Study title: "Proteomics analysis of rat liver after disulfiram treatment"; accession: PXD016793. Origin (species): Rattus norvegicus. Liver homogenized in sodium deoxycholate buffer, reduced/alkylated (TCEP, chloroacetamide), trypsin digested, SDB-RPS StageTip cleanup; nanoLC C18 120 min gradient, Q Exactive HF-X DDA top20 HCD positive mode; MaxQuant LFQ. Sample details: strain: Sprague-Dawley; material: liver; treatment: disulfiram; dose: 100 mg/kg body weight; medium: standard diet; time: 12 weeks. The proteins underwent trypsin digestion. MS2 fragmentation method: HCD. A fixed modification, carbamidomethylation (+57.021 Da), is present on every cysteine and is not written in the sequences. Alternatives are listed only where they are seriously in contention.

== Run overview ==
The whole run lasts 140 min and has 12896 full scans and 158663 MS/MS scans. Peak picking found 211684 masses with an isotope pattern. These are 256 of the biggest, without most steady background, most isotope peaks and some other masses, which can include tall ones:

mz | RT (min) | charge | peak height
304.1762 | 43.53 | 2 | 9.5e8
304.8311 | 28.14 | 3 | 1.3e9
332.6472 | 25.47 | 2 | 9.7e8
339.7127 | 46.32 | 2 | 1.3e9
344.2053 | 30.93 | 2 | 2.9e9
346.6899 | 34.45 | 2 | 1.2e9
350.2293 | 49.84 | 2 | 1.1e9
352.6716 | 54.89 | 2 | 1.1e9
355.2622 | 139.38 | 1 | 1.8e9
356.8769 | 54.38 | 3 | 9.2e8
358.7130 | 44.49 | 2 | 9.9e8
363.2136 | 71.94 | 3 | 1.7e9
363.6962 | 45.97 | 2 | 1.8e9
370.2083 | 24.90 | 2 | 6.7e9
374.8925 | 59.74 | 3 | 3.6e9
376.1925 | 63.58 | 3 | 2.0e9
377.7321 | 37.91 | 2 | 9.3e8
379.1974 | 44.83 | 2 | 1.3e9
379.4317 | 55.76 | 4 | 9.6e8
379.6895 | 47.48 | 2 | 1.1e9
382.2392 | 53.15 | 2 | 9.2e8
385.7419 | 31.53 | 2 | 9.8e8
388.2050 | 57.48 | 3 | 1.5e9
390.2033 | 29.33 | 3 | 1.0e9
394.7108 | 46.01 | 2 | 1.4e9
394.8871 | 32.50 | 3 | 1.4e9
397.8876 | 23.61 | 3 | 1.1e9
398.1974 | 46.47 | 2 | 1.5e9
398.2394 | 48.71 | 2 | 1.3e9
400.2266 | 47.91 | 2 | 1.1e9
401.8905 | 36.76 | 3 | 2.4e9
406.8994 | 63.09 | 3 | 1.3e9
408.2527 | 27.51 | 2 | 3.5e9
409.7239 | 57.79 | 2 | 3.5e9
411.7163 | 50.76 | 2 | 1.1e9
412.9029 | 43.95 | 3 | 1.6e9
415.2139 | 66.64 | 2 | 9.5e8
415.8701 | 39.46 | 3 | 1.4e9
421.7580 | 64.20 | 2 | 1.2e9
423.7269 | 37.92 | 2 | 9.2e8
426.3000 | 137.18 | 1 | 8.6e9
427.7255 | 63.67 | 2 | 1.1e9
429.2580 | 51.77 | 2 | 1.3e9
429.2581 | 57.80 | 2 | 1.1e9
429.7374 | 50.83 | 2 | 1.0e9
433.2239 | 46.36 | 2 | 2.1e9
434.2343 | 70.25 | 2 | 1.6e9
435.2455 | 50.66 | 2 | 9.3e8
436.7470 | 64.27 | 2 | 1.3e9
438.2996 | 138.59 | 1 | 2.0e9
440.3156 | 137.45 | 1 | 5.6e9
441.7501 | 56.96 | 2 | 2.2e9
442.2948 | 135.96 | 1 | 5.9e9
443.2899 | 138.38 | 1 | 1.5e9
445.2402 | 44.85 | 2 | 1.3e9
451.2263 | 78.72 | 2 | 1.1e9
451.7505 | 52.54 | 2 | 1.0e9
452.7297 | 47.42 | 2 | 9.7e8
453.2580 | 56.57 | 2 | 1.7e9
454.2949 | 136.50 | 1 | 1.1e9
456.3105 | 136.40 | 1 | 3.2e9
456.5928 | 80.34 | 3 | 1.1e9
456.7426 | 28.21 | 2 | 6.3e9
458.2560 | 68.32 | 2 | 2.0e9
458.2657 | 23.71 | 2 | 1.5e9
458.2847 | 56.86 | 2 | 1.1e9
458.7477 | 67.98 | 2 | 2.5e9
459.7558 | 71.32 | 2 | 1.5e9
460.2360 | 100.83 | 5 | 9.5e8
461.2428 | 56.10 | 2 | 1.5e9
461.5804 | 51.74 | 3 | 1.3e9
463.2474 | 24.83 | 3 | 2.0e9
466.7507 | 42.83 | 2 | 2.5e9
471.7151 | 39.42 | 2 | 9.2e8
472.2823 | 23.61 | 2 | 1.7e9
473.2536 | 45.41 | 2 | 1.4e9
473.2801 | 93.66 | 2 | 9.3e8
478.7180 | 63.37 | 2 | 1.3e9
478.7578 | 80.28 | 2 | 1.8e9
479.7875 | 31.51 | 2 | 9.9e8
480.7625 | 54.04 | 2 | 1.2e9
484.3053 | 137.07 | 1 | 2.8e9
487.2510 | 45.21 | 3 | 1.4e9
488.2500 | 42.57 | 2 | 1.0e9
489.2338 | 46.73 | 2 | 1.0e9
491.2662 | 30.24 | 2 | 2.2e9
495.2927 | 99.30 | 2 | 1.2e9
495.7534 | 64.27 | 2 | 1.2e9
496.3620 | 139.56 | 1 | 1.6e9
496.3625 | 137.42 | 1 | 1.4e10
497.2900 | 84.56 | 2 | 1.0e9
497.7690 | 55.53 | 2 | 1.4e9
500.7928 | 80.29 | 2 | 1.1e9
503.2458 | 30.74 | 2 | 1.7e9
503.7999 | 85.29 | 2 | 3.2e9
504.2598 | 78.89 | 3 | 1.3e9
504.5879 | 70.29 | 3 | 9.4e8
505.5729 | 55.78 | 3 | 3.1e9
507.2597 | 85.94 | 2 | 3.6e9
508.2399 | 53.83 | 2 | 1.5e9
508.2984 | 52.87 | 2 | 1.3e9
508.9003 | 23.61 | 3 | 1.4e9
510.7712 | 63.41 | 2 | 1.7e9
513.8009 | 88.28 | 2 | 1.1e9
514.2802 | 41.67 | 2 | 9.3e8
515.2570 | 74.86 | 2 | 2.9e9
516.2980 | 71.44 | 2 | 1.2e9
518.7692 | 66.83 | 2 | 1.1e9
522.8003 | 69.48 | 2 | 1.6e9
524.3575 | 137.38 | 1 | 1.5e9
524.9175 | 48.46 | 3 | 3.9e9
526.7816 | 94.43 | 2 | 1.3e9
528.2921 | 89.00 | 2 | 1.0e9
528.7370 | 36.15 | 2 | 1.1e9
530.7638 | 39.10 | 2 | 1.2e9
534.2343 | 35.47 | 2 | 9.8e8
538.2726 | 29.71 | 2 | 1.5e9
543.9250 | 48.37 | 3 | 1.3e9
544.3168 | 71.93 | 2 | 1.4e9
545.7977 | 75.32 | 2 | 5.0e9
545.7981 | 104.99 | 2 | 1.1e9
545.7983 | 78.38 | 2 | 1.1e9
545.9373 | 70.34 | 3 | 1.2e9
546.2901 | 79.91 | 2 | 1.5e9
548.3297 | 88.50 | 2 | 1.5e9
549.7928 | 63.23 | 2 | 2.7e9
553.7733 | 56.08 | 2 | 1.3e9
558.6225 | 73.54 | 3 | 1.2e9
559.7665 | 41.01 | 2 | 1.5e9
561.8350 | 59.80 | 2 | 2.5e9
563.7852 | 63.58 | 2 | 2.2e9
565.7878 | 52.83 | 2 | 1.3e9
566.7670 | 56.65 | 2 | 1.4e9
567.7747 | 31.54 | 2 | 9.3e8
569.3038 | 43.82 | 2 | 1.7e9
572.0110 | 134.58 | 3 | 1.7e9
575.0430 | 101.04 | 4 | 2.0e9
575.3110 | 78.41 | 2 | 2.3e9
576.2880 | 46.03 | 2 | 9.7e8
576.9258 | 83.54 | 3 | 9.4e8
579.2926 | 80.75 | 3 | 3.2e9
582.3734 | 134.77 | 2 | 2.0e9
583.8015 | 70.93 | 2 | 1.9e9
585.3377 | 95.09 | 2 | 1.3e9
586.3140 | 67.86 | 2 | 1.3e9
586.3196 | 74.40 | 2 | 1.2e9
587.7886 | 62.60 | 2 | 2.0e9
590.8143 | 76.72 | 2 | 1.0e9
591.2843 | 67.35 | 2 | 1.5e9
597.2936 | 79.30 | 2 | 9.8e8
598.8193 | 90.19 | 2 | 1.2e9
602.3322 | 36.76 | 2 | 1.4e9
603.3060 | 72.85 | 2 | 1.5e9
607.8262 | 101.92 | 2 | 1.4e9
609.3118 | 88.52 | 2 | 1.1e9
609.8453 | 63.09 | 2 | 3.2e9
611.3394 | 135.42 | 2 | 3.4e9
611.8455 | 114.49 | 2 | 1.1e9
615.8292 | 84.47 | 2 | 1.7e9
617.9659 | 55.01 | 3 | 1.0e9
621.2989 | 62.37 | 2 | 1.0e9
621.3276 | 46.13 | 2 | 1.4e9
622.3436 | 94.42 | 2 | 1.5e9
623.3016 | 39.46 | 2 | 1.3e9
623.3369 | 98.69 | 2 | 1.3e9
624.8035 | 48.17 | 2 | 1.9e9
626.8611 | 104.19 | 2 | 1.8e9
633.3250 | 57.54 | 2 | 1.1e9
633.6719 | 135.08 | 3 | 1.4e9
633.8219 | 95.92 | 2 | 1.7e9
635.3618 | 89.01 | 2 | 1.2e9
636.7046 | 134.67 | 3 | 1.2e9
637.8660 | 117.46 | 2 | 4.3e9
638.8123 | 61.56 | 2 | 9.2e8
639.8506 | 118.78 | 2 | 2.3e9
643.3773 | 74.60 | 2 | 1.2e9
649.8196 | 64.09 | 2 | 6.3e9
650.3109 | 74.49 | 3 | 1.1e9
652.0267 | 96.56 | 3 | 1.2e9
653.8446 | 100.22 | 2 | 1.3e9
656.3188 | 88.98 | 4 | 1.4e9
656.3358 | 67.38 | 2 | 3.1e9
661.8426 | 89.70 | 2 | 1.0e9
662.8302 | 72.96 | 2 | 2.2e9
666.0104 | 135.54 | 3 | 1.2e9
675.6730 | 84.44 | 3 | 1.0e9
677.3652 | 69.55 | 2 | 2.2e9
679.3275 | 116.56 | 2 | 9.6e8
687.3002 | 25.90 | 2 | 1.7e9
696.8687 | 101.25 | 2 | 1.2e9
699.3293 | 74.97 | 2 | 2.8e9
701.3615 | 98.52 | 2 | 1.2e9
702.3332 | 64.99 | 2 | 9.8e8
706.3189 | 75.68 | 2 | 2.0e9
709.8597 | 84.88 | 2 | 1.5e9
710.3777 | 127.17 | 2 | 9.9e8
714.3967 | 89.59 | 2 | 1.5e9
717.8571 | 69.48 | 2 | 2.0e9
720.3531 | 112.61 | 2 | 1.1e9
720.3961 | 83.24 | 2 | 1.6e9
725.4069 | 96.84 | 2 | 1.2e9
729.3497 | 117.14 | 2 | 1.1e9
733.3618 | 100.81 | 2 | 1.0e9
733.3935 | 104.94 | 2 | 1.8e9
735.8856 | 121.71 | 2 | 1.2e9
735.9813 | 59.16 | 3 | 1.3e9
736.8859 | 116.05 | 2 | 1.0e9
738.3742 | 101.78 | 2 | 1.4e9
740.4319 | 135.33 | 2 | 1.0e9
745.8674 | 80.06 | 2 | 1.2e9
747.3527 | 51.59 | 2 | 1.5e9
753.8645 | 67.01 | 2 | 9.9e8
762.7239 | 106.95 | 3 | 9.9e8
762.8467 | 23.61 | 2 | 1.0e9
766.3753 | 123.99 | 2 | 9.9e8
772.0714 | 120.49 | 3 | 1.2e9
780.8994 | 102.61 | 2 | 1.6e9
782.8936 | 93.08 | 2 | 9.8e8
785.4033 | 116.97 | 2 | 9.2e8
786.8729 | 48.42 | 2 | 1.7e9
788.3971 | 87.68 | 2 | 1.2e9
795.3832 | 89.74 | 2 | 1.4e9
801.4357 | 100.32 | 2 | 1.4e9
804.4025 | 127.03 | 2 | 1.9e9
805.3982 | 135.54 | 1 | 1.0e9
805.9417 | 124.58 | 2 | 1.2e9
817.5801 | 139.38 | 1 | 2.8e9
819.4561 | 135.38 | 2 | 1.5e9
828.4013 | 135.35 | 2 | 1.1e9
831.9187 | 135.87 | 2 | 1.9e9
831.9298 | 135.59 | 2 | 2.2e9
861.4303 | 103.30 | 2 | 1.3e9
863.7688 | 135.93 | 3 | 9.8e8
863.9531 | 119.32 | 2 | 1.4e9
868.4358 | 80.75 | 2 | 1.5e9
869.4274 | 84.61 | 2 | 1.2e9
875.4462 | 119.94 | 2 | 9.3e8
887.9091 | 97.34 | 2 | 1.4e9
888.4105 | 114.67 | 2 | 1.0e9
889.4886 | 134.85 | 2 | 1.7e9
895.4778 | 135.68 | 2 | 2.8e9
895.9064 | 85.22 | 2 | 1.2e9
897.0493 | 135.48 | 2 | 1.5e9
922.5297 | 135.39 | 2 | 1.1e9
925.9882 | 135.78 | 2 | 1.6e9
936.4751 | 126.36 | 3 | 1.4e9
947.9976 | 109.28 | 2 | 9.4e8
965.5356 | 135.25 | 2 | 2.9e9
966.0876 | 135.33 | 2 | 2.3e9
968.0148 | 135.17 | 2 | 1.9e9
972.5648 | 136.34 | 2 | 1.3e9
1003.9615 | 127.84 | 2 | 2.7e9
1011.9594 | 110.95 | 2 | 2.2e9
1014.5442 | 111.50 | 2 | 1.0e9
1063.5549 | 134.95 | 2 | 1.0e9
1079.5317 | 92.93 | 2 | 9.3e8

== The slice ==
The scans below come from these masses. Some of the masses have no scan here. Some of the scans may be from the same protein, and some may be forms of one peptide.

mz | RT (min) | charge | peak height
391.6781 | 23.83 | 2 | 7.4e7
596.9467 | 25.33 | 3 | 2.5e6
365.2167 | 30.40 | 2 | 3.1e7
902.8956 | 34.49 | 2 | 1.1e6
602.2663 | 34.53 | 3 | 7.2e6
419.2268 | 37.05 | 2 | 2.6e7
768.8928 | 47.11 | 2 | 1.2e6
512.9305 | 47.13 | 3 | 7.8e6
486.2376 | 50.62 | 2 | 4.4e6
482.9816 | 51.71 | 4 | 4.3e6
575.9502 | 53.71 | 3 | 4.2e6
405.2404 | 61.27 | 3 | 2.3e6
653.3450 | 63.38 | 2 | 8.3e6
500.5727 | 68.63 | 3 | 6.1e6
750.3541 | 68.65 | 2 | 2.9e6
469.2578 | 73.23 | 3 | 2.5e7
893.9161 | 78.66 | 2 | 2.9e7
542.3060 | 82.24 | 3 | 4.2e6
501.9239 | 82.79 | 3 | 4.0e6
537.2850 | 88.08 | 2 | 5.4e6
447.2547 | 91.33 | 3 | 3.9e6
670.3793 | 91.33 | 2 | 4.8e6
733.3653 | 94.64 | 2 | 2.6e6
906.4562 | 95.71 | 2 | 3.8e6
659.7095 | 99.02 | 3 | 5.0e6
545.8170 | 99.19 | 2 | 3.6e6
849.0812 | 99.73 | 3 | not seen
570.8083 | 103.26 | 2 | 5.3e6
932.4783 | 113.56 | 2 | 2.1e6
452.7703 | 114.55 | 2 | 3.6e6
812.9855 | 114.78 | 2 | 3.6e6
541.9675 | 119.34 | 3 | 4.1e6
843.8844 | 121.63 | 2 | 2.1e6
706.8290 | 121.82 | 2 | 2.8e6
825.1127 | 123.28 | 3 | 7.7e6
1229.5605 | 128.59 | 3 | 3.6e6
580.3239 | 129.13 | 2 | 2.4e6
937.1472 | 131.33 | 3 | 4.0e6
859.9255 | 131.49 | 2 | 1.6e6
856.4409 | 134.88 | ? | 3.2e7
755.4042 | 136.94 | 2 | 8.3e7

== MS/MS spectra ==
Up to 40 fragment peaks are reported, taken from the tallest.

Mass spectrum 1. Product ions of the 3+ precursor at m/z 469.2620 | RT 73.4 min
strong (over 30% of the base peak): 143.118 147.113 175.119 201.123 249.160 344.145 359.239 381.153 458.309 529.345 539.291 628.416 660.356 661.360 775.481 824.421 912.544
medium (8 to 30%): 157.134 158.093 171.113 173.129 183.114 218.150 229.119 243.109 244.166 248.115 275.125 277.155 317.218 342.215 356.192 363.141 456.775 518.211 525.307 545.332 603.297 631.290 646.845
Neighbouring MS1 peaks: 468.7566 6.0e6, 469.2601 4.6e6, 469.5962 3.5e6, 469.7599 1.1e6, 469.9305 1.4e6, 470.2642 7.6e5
ID: IDQHHFVAVALR - 99%
Ions assigned: 529.345 y5 | 775.481 y7 | 175.119 y1 | 912.544 y8 | 628.416 y6 | 201.123 a2 | 458.309 y4 | 359.239 y3 | 143.118 internal-VA-CO | 381.153 internal-DQH | 631.290 b5 | 646.845 y11²⁺ | 171.113 internal-VA | 229.119 b2 | 518.211 internal-DQHH | 158.093 y1-NH3 | 525.307 y9²⁺ | 275.125 internal-HH | 603.297 a5 | 342.215 y3-NH3 | 456.775 y8²⁺

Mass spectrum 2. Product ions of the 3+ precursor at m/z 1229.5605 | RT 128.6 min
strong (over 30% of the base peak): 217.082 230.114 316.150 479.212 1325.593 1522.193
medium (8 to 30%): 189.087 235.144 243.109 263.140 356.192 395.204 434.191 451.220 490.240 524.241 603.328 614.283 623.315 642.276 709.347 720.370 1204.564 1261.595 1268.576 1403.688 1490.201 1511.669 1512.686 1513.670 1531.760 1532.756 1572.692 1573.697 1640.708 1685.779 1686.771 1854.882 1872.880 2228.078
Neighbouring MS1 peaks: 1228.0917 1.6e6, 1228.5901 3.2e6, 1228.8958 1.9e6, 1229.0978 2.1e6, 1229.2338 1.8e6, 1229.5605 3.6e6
ID: SEVYYPGETVVHGPGEATAVEWGPNTWM[Oxidation]VEYGR isolated at M+3 - 75% / SEVYYPGETVVHGPGEATAVEWGPNTW[Oxidation]MVEYGR isolated at M+3 - 10%
Same sequence; the site is what is uncertain.
Ions assigned, taking the likeliest candidate: 316.150 b3 | 217.082 b2 | 1522.193 b28-H2O²⁺ | 1325.593 y11 | 479.212 b4 | 1268.576 y10 | 1512.686 y28-H2O²⁺ | 1511.669 y12 | 395.204 y3 | 451.220 a4 | 1261.595 y11-CH4SO | 1640.708 y13 | 189.087 a2 | 524.241 y4 | 614.283 a5 | 235.144 internal-VY-CO | 642.276 b5 | 623.315 y5 | 263.140 internal-VY

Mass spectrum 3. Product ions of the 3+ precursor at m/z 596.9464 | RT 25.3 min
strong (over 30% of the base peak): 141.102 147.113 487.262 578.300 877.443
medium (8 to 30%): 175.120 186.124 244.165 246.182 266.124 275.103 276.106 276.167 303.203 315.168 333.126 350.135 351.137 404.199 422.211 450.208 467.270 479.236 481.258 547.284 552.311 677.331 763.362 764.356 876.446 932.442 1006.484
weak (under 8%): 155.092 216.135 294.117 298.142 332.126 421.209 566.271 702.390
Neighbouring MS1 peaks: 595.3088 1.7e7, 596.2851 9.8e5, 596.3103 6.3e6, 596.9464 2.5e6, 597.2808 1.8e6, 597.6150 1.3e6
ID: HQNVSYQDDSKPSQR - 99%
Ions assigned: 487.262 y4 | 175.120 y1 | 266.124 b2 | 479.236 b4 | 932.442 y8 | 566.271 b5 | 702.390 y6

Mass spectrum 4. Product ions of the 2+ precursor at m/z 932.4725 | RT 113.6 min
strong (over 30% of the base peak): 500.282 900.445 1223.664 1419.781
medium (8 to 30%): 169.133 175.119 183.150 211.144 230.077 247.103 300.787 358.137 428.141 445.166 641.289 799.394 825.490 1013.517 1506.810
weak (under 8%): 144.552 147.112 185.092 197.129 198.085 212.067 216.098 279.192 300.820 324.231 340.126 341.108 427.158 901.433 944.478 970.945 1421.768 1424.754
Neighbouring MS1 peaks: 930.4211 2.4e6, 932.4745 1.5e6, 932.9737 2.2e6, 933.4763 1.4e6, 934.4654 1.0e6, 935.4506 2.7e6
ID: DNQSPVPIITPSDPIDR - 99%
Ions assigned: 1223.664 y11 | 500.282 y4 | 1419.781 y13 | 900.445 y8 | 445.166 b4 | 799.394 y7 | 175.119 y1 | 358.137 b3 | 1013.517 y9 | 641.289 b6 | 428.141 b4-NH3 | 211.144 internal-PI | 183.150 internal-PI-CO | 1506.810 y14 | 230.077 b2 | 169.133 internal-PV-CO | 341.108 b3-NH3 | 216.098 internal-QS | 324.231 internal-PII | 212.067 b2-H2O | 340.126 b3-H2O | 185.092 internal-SP | 197.129 internal-PV | 427.158 b4-H2O

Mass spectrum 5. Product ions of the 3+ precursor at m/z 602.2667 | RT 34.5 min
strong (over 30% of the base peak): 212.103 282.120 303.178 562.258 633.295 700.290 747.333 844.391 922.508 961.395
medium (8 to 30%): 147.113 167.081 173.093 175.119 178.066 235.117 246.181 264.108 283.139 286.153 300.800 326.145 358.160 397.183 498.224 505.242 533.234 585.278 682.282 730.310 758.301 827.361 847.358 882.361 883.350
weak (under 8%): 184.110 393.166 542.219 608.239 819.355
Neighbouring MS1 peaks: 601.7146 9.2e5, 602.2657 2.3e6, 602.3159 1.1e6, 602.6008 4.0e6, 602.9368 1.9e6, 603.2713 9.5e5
ID: ATSHTSDFNPNAGSDQR - 99%
Ions assigned: 303.178 y2 | 562.258 y5 | 633.295 y6 | 961.395 b9 | 844.391 y8 | 212.103 internal-NP | 747.333 y7 | 700.290 b7 | 175.119 y1 | 827.361 y8-NH3 | 847.358 b8 | 730.310 y7-NH3 | 283.139 internal-PNA | 286.153 y2-NH3 | 173.093 b2 | 397.183 b4 | 326.145 internal-TSH | 682.282 b7-H2O | 184.110 internal-NP-CO | 542.219 internal-PNAGSD

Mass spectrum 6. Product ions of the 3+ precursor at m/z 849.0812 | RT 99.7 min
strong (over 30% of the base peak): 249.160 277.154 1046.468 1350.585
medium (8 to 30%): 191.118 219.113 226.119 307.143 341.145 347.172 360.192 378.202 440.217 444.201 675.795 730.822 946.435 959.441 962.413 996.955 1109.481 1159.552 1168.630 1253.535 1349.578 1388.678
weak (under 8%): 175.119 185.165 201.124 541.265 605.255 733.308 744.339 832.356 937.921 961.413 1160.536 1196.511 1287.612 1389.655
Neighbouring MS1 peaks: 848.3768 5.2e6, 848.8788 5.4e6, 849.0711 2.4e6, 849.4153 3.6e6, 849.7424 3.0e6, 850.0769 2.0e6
ID: YLYLTPQDYTQISSQNSVHCK - 90%
Ions assigned: 249.160 a2 | 277.154 b2 | 1046.468 y9 | 946.435 y16²⁺ | 440.217 b3 | 444.201 y3 | 1159.552 y10 | 341.145 internal-PQD | 378.202 internal-YLT | 307.143 y2 | 996.955 y17²⁺ | 226.119 internal-PQ | 959.441 y8 | 360.192 internal-YLT-H2O | 1287.612 y11 | 605.255 internal-PQDYT | 744.339 y6 | 201.124 internal-IS | 937.921 y16-NH3²⁺

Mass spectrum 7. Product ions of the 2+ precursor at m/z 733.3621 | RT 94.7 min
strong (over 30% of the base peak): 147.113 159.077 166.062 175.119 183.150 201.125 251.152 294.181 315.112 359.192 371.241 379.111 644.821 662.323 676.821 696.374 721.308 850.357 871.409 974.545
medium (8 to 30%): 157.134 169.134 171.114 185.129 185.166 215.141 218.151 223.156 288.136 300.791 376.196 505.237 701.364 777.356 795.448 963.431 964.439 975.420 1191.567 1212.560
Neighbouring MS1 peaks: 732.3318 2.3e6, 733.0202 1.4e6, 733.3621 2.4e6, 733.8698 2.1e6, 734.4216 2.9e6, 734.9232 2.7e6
ID: LPGCNEVGM[Oxidation]VVFK - 90%
Ions assigned: 294.181 y2 | 147.113 y1 | 676.821 y12²⁺ | 696.374 y6 | 315.112 internal-PGC | 183.150 a2 | 644.821 y12-CH4SO²⁺ | 701.364 parent-CH4SO²⁺ | 795.448 y7

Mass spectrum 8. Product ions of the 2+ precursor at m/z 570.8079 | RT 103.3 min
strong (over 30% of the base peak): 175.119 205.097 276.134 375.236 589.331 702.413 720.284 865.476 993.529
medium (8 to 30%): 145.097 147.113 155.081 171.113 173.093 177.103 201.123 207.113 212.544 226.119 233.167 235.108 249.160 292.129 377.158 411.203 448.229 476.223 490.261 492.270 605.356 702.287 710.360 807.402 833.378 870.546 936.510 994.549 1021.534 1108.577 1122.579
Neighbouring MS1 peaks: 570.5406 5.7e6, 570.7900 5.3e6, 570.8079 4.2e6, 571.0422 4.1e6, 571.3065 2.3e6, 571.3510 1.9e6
ID: FGAYIVDSLR - 99%
Ions assigned: 205.097 b2 | 589.331 y5 | 702.413 y6 | 276.134 b3 | 865.476 y7 | 375.236 y3 | 993.529 y9 | 175.119 y1 | 490.261 y4 | 177.103 a2 | 936.510 y8 | 292.129 internal-GAY | 207.113 internal-AY-CO | 201.123 internal-SL | 235.108 internal-AY

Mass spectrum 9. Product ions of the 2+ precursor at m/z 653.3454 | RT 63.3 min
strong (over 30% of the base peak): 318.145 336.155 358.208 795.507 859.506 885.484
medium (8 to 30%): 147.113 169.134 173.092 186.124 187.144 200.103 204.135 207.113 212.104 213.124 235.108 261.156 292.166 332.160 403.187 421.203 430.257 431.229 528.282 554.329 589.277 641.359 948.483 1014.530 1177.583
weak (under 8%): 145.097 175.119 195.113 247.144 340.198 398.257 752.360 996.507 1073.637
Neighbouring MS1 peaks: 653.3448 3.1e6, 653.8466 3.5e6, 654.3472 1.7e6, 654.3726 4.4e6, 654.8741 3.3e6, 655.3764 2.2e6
ID: KYEPFSPVPGGK - 99%
Ions assigned: 358.208 y4 | 885.484 y9 | 948.483 b8 | 421.203 b3 | 204.135 y2 | 554.329 y6 | 1177.583 y11 | 1014.530 y10 | 261.156 y3 | 528.282 internal-PFSPV | 212.104 internal-PGG | 147.113 y1 | 641.359 y7 | 431.229 internal-FSPV | 186.124 y2-H2O | 332.160 internal-PFS | 292.166 b2 | 340.198 y4-H2O | 996.507 y10-H2O | 752.360 b6

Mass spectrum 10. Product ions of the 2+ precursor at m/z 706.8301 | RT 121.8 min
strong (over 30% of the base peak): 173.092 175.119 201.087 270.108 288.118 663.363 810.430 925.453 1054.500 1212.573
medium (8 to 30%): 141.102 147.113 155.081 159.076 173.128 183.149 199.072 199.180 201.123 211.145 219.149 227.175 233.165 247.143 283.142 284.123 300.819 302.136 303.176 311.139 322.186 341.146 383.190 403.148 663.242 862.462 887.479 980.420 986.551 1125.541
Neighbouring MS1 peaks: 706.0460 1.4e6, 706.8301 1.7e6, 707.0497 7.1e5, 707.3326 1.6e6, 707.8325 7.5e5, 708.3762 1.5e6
ID: AESAEDFPMLFR - 99%
Ions assigned: 663.363 y5 | 201.087 b2 | 810.430 y6 | 173.092 a2 | 925.453 y7 | 1054.500 y8 | 270.108 b3-H2O | 1212.573 y10 | 175.119 y1 | 288.118 b3 | 1125.541 y9 | 159.076 internal-SA | 341.146 b4-H2O | 322.186 y2 | 403.148 internal-SAED

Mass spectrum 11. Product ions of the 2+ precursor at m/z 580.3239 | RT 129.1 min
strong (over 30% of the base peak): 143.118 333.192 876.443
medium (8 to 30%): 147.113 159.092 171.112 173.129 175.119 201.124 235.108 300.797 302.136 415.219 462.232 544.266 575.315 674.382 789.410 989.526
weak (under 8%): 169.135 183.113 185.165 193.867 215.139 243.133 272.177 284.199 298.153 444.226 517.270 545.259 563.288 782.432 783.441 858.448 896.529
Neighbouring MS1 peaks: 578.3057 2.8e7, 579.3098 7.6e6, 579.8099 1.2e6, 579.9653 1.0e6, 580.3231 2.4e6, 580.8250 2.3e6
ID: GIISDVLEWK - 99%
Ions assigned: 143.118 a2 | 876.443 y7 | 333.192 y2 | 171.112 b2 | 989.526 y8 | 147.113 y1 | 201.124 internal-IS | 674.382 y5 | 173.129 internal-IS-CO | 789.410 y6 | 302.136 internal-SDV | 462.232 y3 | 575.315 y4 | 415.219 internal-ISDV | 159.092 imm. W | 183.113 internal-IS-H2O | 444.226 y3-H2O | 284.199 b3 | 215.139 internal-LE-CO | 243.133 internal-LE

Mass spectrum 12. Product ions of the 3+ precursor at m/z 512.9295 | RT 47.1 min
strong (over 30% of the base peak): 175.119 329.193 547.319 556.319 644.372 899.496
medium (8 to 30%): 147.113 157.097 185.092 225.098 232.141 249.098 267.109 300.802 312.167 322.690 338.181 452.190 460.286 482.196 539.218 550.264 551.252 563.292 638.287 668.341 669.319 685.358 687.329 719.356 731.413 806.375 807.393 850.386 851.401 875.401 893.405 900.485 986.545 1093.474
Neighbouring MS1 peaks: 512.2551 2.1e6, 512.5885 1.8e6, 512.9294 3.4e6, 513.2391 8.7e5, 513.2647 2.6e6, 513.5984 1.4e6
ID: VGGAEHSPASPSALTR - 99%
Ions assigned: 644.372 y6 | 175.119 y1 | 899.496 y9 | 547.319 y5 | 157.097 b2 | 460.286 y4 | 322.690 y6²⁺ | 638.287 b7 | 225.098 internal-HS | 875.401 b10-H2O | 806.375 b9 | 893.405 b10 | 267.109 internal-EH | 185.092 internal-SP | 719.356 y15²⁺ | 551.252 b6 | 249.098 internal-EH-H2O

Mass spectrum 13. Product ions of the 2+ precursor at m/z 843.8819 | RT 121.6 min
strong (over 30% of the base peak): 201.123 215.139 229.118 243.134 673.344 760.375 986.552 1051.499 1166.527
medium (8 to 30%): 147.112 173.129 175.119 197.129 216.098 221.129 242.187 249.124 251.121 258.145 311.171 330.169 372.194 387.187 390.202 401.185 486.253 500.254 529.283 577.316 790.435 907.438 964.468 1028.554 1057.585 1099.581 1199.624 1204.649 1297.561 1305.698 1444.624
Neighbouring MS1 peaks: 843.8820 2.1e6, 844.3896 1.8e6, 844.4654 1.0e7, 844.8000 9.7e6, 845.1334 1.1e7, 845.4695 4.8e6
ID: ELFMDSGFSPLCQR - 99%
Ions assigned: 1166.527 y10 | 673.344 y5 | 760.375 y6 | 1051.499 y9 | 243.134 b2 | 215.139 a2 | 1297.561 y11 | 964.468 y8 | 175.119 y1 | 907.438 y7 | 372.194 b3-H2O | 390.202 b3 | 1444.624 y12
Probably mixed in: VETGVLKPGM[Oxidation]VVTFAPVNVTTEVK [z=3] - 147.112 y1 | 229.118 b2 | 387.187 b4 | 486.253 b5 | 577.316 y5 | 790.435 y7 | 986.552 y9 | 1057.585 y10 | 1204.649 y11 | 1305.698 y12

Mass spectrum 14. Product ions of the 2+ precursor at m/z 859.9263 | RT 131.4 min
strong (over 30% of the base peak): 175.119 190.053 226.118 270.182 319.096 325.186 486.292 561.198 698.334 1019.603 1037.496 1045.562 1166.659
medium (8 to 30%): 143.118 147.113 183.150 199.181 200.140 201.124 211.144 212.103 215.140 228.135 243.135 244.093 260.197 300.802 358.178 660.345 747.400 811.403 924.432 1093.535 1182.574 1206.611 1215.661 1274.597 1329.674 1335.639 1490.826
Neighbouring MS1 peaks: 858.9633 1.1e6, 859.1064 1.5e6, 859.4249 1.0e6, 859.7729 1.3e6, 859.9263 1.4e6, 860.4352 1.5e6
ID: [Acetyl]-M[Oxidation]EANGLGLQNFPELK - 99%
Ions assigned: 190.053 b1 | 486.292 y4 | 1045.562 y9 | 561.198 b5 | 319.096 b2 | 260.197 y2 | 147.113 y1 | 1215.661 y11 | 228.135 internal-GLG | 747.400 y6

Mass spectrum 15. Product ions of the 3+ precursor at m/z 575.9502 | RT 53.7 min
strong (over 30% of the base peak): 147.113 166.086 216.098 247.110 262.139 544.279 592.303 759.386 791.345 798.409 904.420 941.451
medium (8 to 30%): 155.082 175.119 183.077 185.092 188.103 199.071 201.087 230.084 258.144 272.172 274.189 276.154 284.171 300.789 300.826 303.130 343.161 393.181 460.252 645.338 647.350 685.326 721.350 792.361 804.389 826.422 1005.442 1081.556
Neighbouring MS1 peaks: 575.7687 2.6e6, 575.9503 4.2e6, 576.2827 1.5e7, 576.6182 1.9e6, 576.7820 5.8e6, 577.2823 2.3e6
ID: TNSPSASPSVLSNAEHK - 90%
Ions assigned: 147.113 y1 | 216.098 b2 | 798.409 y7 | 685.326 y6 | 1081.556 y10 | 343.161 internal-SPSA | 188.103 a2 | 284.171 y2 | 804.389 y16-NH3²⁺ | 199.071 b2-NH3 | 303.130 b3
Probably mixed in: M[Oxidation]RDILNMDK [z=2] - 262.139 y2 | 393.181 y3 | 645.338 b5 | 759.386 b6 | 1005.442 b8

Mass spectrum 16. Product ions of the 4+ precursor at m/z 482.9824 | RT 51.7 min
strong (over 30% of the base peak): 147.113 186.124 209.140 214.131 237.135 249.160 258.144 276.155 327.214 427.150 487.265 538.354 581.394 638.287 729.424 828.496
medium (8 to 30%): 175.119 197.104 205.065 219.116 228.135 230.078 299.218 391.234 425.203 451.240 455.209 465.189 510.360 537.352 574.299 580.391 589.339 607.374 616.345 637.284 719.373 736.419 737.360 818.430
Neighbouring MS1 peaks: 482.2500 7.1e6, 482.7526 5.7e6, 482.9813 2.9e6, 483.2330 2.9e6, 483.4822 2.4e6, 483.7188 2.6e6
ID: YLNVEHHFQQAHYDK - 60%
Ions assigned: 147.113 y1 | 249.160 a2 | 425.203 y3

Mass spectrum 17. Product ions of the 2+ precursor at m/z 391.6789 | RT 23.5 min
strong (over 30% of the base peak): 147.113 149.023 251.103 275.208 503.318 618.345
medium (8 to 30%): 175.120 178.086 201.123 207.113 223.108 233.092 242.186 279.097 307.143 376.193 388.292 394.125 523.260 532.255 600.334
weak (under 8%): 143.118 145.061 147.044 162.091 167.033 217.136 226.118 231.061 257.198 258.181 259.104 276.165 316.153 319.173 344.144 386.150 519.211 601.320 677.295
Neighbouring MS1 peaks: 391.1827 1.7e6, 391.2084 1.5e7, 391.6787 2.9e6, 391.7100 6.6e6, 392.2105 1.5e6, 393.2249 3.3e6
ID: unidentified

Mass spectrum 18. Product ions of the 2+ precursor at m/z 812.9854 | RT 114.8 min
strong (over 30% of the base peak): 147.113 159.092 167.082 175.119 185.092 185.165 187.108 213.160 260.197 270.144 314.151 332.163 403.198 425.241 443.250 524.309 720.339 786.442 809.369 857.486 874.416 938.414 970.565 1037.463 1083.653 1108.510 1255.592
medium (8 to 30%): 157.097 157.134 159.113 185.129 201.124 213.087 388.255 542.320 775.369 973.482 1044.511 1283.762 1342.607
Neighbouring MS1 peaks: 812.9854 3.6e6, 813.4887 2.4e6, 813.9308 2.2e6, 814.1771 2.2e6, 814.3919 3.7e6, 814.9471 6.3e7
ID: VIETVLIANNGIAAVK - 99%
Ions assigned: 1083.653 y11 | 857.486 y9 | 185.165 a2 | 970.565 y10 | 147.113 y1 | 213.160 b2 | 425.241 b4-H2O | 786.442 y8 | 524.309 b5-H2O | 443.250 b4 | 201.124 internal-TV | 157.134 internal-IA-CO | 388.255 y4 | 542.320 b5 | 185.129 internal-IA | 1283.762 y13

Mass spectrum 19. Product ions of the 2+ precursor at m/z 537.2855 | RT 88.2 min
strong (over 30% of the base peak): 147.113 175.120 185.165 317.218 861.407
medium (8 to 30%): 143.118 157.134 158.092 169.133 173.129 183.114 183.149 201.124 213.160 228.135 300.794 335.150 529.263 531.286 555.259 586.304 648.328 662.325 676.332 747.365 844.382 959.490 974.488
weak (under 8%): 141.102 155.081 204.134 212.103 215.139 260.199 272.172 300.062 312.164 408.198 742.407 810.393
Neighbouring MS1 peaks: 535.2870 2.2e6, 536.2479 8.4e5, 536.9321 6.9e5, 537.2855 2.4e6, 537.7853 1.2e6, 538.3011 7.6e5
ID: unassigned

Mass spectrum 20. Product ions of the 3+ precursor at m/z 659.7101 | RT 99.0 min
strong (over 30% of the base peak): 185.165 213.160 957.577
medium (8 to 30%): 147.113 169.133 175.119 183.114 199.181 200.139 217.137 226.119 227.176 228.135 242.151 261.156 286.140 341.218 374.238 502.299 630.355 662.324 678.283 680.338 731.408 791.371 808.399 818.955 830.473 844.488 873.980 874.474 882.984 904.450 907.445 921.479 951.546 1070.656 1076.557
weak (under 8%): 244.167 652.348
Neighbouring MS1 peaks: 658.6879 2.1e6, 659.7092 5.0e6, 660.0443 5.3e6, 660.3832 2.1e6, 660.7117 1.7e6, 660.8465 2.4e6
ID: VIQVENSHIILTGAGALNK - 99%
Ions assigned: 185.165 a2 | 957.577 y10 | 213.160 b2 | 731.408 y8 | 261.156 y2 | 844.488 y9 | 630.355 y7 | 874.474 y17-NH3²⁺ | 341.218 b3 | 147.113 y1 | 199.181 internal-II-CO | 1070.656 y11 | 818.955 y16²⁺ | 242.151 internal-IQ | 882.984 y17²⁺ | 227.176 internal-II | 502.299 y5 | 873.980 y17-H2O²⁺ | 374.238 y3 | 228.135 internal-QV | 200.139 internal-QV-CO

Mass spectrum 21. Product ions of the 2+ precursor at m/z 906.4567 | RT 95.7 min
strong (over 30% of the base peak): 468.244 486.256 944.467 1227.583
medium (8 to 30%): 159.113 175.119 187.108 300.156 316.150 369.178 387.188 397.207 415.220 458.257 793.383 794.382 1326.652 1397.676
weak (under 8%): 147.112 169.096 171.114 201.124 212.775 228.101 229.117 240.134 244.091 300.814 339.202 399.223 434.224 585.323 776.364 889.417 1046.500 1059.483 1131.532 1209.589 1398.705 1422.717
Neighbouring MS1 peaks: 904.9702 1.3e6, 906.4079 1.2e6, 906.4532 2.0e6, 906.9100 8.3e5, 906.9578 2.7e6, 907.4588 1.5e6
ID: SVEVAVPADPANLDSEAK - 99%
Ions assigned: 1227.583 y12 | 944.467 y9 | 486.256 b5 | 468.244 b5-H2O | 316.150 b3 | 415.220 b4 | 187.108 b2 | 1326.652 y13 | 159.113 a2 | 300.156 internal-EVA | 397.207 b4-H2O | 458.257 a5 | 201.124 y2-NH3 | 229.117 internal-VE | 147.112 y1 | 339.202 internal-AVPA | 399.223 internal-VEVA | 171.114 internal-VA | 434.224 y4 | 585.323 b6 | 169.096 b2-H2O

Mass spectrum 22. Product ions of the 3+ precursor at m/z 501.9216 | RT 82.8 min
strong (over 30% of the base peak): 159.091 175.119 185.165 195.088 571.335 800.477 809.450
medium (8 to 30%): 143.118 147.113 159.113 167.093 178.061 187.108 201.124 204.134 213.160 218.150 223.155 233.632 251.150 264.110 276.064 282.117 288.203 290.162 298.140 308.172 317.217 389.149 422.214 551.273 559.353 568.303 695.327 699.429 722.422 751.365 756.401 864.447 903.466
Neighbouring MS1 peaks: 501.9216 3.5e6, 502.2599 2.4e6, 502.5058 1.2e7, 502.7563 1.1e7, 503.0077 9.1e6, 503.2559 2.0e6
ID: VLDCIFSHSQVAK - 90%
Ions assigned: 185.165 a2 | 147.113 y1 | 903.466 y8 | 159.113 y3²⁺ | 317.217 y3 | 201.124 y2-NH3 | 756.401 y7 | 213.160 b2 | 218.150 y2

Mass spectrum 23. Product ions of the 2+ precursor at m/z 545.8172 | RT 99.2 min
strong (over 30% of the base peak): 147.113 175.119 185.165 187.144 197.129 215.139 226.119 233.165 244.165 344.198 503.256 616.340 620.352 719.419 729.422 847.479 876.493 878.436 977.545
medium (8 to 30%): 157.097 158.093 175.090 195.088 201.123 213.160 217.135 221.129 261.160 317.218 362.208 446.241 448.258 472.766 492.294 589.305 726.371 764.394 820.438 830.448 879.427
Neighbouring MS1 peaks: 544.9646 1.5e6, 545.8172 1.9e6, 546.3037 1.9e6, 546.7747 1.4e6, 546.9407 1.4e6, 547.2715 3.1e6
ID: ITFLIAQER - 99%
Ions assigned: 616.340 y5 | 876.493 y7 | 175.119 y1 | 503.256 y4 | 729.422 y6 | 187.144 a2 | 344.198 b3-H2O | 233.165 internal-FL-CO | 977.545 y8 | 197.129 b2-H2O | 215.139 b2 | 362.208 b3 | 158.093 y1-NH3 | 261.160 internal-FL
Probably mixed in: FPQVQAFVR [z=2] - 492.294 y4 | 620.352 y5 | 719.419 y6 | 847.479 y7

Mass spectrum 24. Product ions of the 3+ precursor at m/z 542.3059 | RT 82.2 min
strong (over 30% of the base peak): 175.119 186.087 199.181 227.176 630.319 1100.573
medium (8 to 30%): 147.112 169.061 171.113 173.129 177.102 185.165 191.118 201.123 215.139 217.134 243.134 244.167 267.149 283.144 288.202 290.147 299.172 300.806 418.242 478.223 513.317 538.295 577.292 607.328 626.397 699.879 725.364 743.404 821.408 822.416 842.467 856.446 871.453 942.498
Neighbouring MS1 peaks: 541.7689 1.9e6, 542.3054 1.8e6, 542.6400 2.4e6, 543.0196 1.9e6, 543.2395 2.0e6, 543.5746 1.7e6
ID: LLGQLGTAQLPDKDR - 99%
Ions assigned: 199.181 a2 | 175.119 y1 | 630.319 y5 | 186.087 internal-GQ | 227.176 b2 | 1100.573 y10 | 743.404 y6 | 418.242 y3 | 299.172 internal-LGQ | 942.498 y8 | 871.453 y7 | 699.879 y13²⁺ | 290.147 y2 | 607.328 y11²⁺ | 171.113 internal-LG

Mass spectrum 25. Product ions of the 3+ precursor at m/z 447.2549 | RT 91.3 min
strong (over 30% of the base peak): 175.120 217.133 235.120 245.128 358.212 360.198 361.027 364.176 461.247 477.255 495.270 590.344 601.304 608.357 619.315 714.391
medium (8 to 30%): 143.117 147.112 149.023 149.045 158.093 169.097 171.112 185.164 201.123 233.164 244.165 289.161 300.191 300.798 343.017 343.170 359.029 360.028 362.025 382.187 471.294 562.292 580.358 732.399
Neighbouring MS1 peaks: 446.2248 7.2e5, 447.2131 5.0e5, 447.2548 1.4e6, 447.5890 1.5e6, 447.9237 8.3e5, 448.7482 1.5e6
ID: HPFLLLGTTANR - 99%
Ions assigned: 619.315 y6 | 235.120 b2 | 601.304 y6-H2O | 608.357 b5 | 360.198 y3 | 364.176 b3-H2O | 495.270 b4 | 461.247 y4 | 245.128 internal-PF | 175.120 y1 | 590.344 b5-H2O | 714.391 y7-H2O | 358.212 internal-PFL | 217.133 internal-PF-CO | 477.255 b4-H2O | 580.358 a5 | 289.161 y2 | 562.292 y5 | 143.117 internal-LG-CO | 732.399 y7 | 471.294 internal-PFLL | 158.093 y1-NH3 | 382.187 b3 | 171.112 internal-LG | 343.170 y3-NH3

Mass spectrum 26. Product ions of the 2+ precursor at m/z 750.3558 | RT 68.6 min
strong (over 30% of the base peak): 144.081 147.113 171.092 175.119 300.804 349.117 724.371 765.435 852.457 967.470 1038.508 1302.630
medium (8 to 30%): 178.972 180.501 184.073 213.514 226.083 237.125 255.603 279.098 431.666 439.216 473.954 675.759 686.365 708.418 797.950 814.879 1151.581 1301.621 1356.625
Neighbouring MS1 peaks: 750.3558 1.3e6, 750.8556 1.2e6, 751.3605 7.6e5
ID: GSGM[Oxidation]IAGEASLAYEK - 90%
Ions assigned: 1038.508 y10 | 967.470 y9 | 349.117 b4 | 147.113 y1 | 439.216 y3 | 184.073 b3-H2O | 1151.581 y11

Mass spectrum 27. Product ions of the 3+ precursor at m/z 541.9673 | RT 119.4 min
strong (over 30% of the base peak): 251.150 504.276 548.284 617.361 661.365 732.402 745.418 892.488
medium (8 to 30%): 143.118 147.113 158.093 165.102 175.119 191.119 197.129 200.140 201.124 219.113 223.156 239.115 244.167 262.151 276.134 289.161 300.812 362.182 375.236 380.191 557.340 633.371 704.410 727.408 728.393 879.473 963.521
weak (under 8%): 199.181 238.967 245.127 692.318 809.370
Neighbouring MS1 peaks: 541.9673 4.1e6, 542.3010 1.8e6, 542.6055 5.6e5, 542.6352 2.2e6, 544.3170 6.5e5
ID: HLEPALAFQLELSR - 99%
Ions assigned: 617.361 y5 | 732.402 b7 | 548.284 b5 | 745.418 y6 | 661.365 b6 | 504.276 y4 | 251.150 b2 | 892.488 y7 | 375.236 y3 | 175.119 y1 | 380.191 b3 | 276.134 internal-FQ | 728.393 y6-NH3 | 362.182 b3-H2O | 963.521 y8 | 262.151 y2 | 191.119 internal-AF-CO | 223.156 a2 | 201.124 internal-LS | 879.473 b8 | 704.410 a7 | 633.371 a6 | 158.093 y1-NH3 | 219.113 internal-AF | 727.408 y6-H2O | 245.127 y2-NH3

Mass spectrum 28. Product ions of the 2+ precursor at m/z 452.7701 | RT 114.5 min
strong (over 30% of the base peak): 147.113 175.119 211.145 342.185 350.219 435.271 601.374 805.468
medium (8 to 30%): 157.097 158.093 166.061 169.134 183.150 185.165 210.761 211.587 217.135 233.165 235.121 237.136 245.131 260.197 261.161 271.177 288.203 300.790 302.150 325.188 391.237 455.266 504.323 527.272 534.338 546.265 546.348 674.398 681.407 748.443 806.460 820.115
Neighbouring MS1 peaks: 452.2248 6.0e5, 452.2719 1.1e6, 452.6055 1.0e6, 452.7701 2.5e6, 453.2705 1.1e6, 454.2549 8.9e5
ID: VGFPLMIK - 99%
Ions assigned: 601.374 y5 | 342.185 internal-PLM | 805.468 y7 | 147.113 y1 | 157.097 b2 | 748.443 y6 | 391.237 y3 | 455.266 internal-PLMI | 504.323 y4 | 260.197 y2 | 302.150 internal-GFP

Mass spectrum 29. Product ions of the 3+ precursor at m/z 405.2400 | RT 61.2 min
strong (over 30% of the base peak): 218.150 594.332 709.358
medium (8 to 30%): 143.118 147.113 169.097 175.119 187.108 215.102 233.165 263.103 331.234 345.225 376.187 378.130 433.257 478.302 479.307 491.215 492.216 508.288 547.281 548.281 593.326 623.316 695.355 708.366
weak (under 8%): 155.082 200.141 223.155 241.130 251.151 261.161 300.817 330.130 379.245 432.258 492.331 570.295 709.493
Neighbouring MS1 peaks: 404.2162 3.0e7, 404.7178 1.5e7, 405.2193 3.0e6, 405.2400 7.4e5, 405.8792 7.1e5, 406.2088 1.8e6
ID: KHILVDYGLR - 90%
Ions assigned: 175.119 y1 | 623.316 y5 | 508.288 y4 | 345.225 y3 | 379.245 b3 | 492.331 b4
Probably mixed in: VDDFLAK [z=2] - 147.113 y1 | 215.102 b2 | 218.150 y2 | 330.130 b3 | 331.234 y3 | 478.302 y4 | 593.326 y5

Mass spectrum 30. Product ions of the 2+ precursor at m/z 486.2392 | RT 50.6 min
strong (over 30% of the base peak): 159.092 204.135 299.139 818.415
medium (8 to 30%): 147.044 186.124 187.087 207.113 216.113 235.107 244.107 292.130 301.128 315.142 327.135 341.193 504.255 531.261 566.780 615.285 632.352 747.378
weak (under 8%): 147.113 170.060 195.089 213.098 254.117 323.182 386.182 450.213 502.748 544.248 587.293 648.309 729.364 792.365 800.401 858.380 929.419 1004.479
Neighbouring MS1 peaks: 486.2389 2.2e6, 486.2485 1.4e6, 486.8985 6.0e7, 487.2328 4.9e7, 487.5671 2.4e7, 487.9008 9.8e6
ID: WNGSVHGSK - 90%
Ions assigned: 159.092 imm. W | 301.128 b2 | 147.113 y1 | 544.248 b5
Probably mixed in: YYAGWADKYHGK [z=3] - 204.135 y2 | 327.135 b2 | 341.193 y3 | 504.255 y4 | 632.352 y5 | 747.378 y6 | 818.415 y7

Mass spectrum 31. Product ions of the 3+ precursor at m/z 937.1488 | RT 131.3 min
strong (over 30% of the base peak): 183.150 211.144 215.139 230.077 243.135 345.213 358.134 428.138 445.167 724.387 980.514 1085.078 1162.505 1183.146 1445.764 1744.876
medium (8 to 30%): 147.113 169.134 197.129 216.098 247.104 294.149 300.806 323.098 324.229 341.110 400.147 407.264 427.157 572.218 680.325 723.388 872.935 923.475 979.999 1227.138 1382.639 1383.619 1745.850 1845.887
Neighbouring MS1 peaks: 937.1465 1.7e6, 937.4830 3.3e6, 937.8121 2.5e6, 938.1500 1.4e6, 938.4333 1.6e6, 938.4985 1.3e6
Against scan 4, this peptide measures about 945.49 Da heavier. Shared peaks include that scan's b2, b3 and b4. Shifted by that mass: that scan's y4 to 1445.764 (y12 here), y7 to 1744.876 (y15 here).
ID: DNQSPVPIITPSDPIDREIEFTPTK - 90%
Ions assigned: 1085.078 y19²⁺ | 345.213 y3 | 445.167 b4 | 211.144 internal-PI | 1445.764 y12 | 358.134 b3 | 243.135 internal-EI | 230.077 b2 | 1183.146 y21²⁺ | 1744.876 y15 | 428.138 b4-NH3 | 215.139 internal-IT | 183.150 internal-PI-CO | 341.110 b3-NH3 | 147.113 y1 | 197.129 internal-PV | 324.229 internal-PII | 169.134 internal-PV-CO | 872.935 y15²⁺ | 1845.887 y16 | 427.157 b4-H2O | 216.098 internal-QS | 979.999 y17²⁺ | 723.388 y12²⁺ | 407.264 internal-PVPI | 923.475 b17²⁺

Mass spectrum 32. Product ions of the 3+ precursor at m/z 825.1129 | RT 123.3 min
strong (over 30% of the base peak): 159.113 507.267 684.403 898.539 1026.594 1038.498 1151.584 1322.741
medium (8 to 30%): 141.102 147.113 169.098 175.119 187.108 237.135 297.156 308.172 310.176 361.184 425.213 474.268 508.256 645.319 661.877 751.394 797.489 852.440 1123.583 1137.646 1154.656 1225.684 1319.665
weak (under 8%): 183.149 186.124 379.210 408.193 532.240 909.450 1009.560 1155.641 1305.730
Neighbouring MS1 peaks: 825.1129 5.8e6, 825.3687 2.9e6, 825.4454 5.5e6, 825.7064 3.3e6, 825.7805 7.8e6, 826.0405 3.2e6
ID: VHAAQPFTGELPAQQTLPILGER - 99%
Ions assigned: 684.403 y6 | 1151.584 b11 | 1322.741 y12 | 898.539 y8 | 507.267 b5 | 1038.498 b10 | 1026.594 y9 | 797.489 y7 | 297.156 internal-AQP | 237.135 b2 | 1154.656 y10 | 361.184 y3 | 661.877 y12²⁺ | 175.119 y1 | 474.268 y4 | 1225.684 y11 | 751.394 b7 | 425.213 internal-PAQQ | 1319.665 b13 | 308.172 b3 | 169.098 internal-PA | 141.102 internal-PA-CO | 852.440 b8 | 379.210 b4 | 1305.730 y12-NH3 | 532.240 internal-PFTGE | 909.450 b9 | 1009.560 y9-NH3

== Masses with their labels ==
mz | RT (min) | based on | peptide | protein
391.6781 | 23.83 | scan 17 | no label | -
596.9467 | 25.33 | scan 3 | HQNVSYQDDSKPSQR | Aasdhppt
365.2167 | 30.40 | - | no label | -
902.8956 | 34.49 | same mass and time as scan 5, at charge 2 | ATSHTSDFNPNAGSDQR | Atxn2
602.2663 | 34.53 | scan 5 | ATSHTSDFNPNAGSDQR | Atxn2
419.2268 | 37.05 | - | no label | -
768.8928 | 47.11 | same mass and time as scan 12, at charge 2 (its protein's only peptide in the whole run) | VGGAEHSPASPSALTR | Lipase maturation factor (A6HD36) (rests on one peptide)
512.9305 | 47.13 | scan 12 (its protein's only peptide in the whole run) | VGGAEHSPASPSALTR | Lipase maturation factor (A6HD36) (rests on one peptide)
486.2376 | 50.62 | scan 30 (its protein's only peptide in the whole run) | WNGSVHGSK | Bptf (rests on one peptide)
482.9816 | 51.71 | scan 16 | YLNVEHHFQQAHYDK (uncertain) | Acacb, if the peptide is right
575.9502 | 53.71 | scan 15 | TNSPSASPSVLSNAEHK | Atxn2
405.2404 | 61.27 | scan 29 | KHILVDYGLR | Acacb
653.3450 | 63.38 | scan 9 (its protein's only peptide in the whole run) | KYEPFSPVPGGK | Cfhr1 (rests on one peptide)
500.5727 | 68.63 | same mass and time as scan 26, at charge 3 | GSGM[Oxidation]IAGEASLAYEK | Acacb
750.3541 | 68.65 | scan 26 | GSGM[Oxidation]IAGEASLAYEK | Acacb
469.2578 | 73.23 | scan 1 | IDQHHFVAVALR | Aasdhppt
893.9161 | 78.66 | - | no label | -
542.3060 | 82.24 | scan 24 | LLGQLGTAQLPDKDR | Acacb
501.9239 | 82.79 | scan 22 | VLDCIFSHSQVAK | Acacb
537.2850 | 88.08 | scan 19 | no label | -
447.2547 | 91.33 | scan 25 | HPFLLLGTTANR | Gmppa
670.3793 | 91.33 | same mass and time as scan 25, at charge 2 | HPFLLLGTTANR | Gmppa
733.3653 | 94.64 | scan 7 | LPGCNEVGM[Oxidation]VVFK | Acacb
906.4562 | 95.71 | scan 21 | SVEVAVPADPANLDSEAK | Acacb
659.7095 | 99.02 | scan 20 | VIQVENSHIILTGAGALNK | Acacb
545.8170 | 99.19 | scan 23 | ITFLIAQER | Acacb
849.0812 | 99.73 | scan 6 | YLYLTPQDYTQISSQNSVHCK | Acacb
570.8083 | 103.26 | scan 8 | FGAYIVDSLR | Acacb
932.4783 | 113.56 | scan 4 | DNQSPVPIITPSDPIDR | Acacb
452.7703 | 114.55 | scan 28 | VGFPLMIK | Acacb
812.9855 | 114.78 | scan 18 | VIETVLIANNGIAAVK | Acacb
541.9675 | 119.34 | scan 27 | HLEPALAFQLELSR | Acacb
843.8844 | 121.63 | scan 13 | ELFMDSGFSPLCQR | Acacb
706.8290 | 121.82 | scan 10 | AESAEDFPMLFR | Acacb
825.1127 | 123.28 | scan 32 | VHAAQPFTGELPAQQTLPILGER | Acacb
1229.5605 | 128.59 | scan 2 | SEVYYPGETVVHGPGEATAVEWGPNTWM[Oxidation]VEYGR isolated at M+3 (site uncertain) | Sigmar1
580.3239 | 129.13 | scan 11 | GIISDVLEWK | Acacb
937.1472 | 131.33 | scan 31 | DNQSPVPIITPSDPIDREIEFTPTK | Acacb
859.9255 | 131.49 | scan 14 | [Acetyl]-M[Oxidation]EANGLGLQNFPELK | Urod
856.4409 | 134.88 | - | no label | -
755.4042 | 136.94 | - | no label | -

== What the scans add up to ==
- Scans 1 and 3: 2 peptides of L-aminoadipate-semialdehyde dehydrogenase-phosphopantetheinyl transferase (Aasdhppt, B2RYJ4). These scans cover residues 235-246 and 253-267 of its 309 residues.
- Scans 4, 6, 7, 8, 10, 11, 13, 18, 20, 21, 22, 23, 24, 26, 27, 28, 29, 31 and 32: 19 peptides of acetyl-CoA carboxylase (Acacb, A0A0G2K1F2). These scans cover residues 256-271, 444-451, 464-475, 966-988, 1185-1197, 1370-1383, 1475-1484, 1486-1494, 1516-1529, 1787-1799, 1886-1906, 1935-1949, 1974-1992, 2041-2065, 2128-2145, 2199-2208, 2283-2297 and 2336-2345 of its 2483 residues. Scan 16 may belong here too.
- Scans 5 and 15: 2 peptides of Ataxin 2 (Atxn2, A0A8I5ZRB2). These scans cover residues 629-645 and 960-976 of its 1417 residues.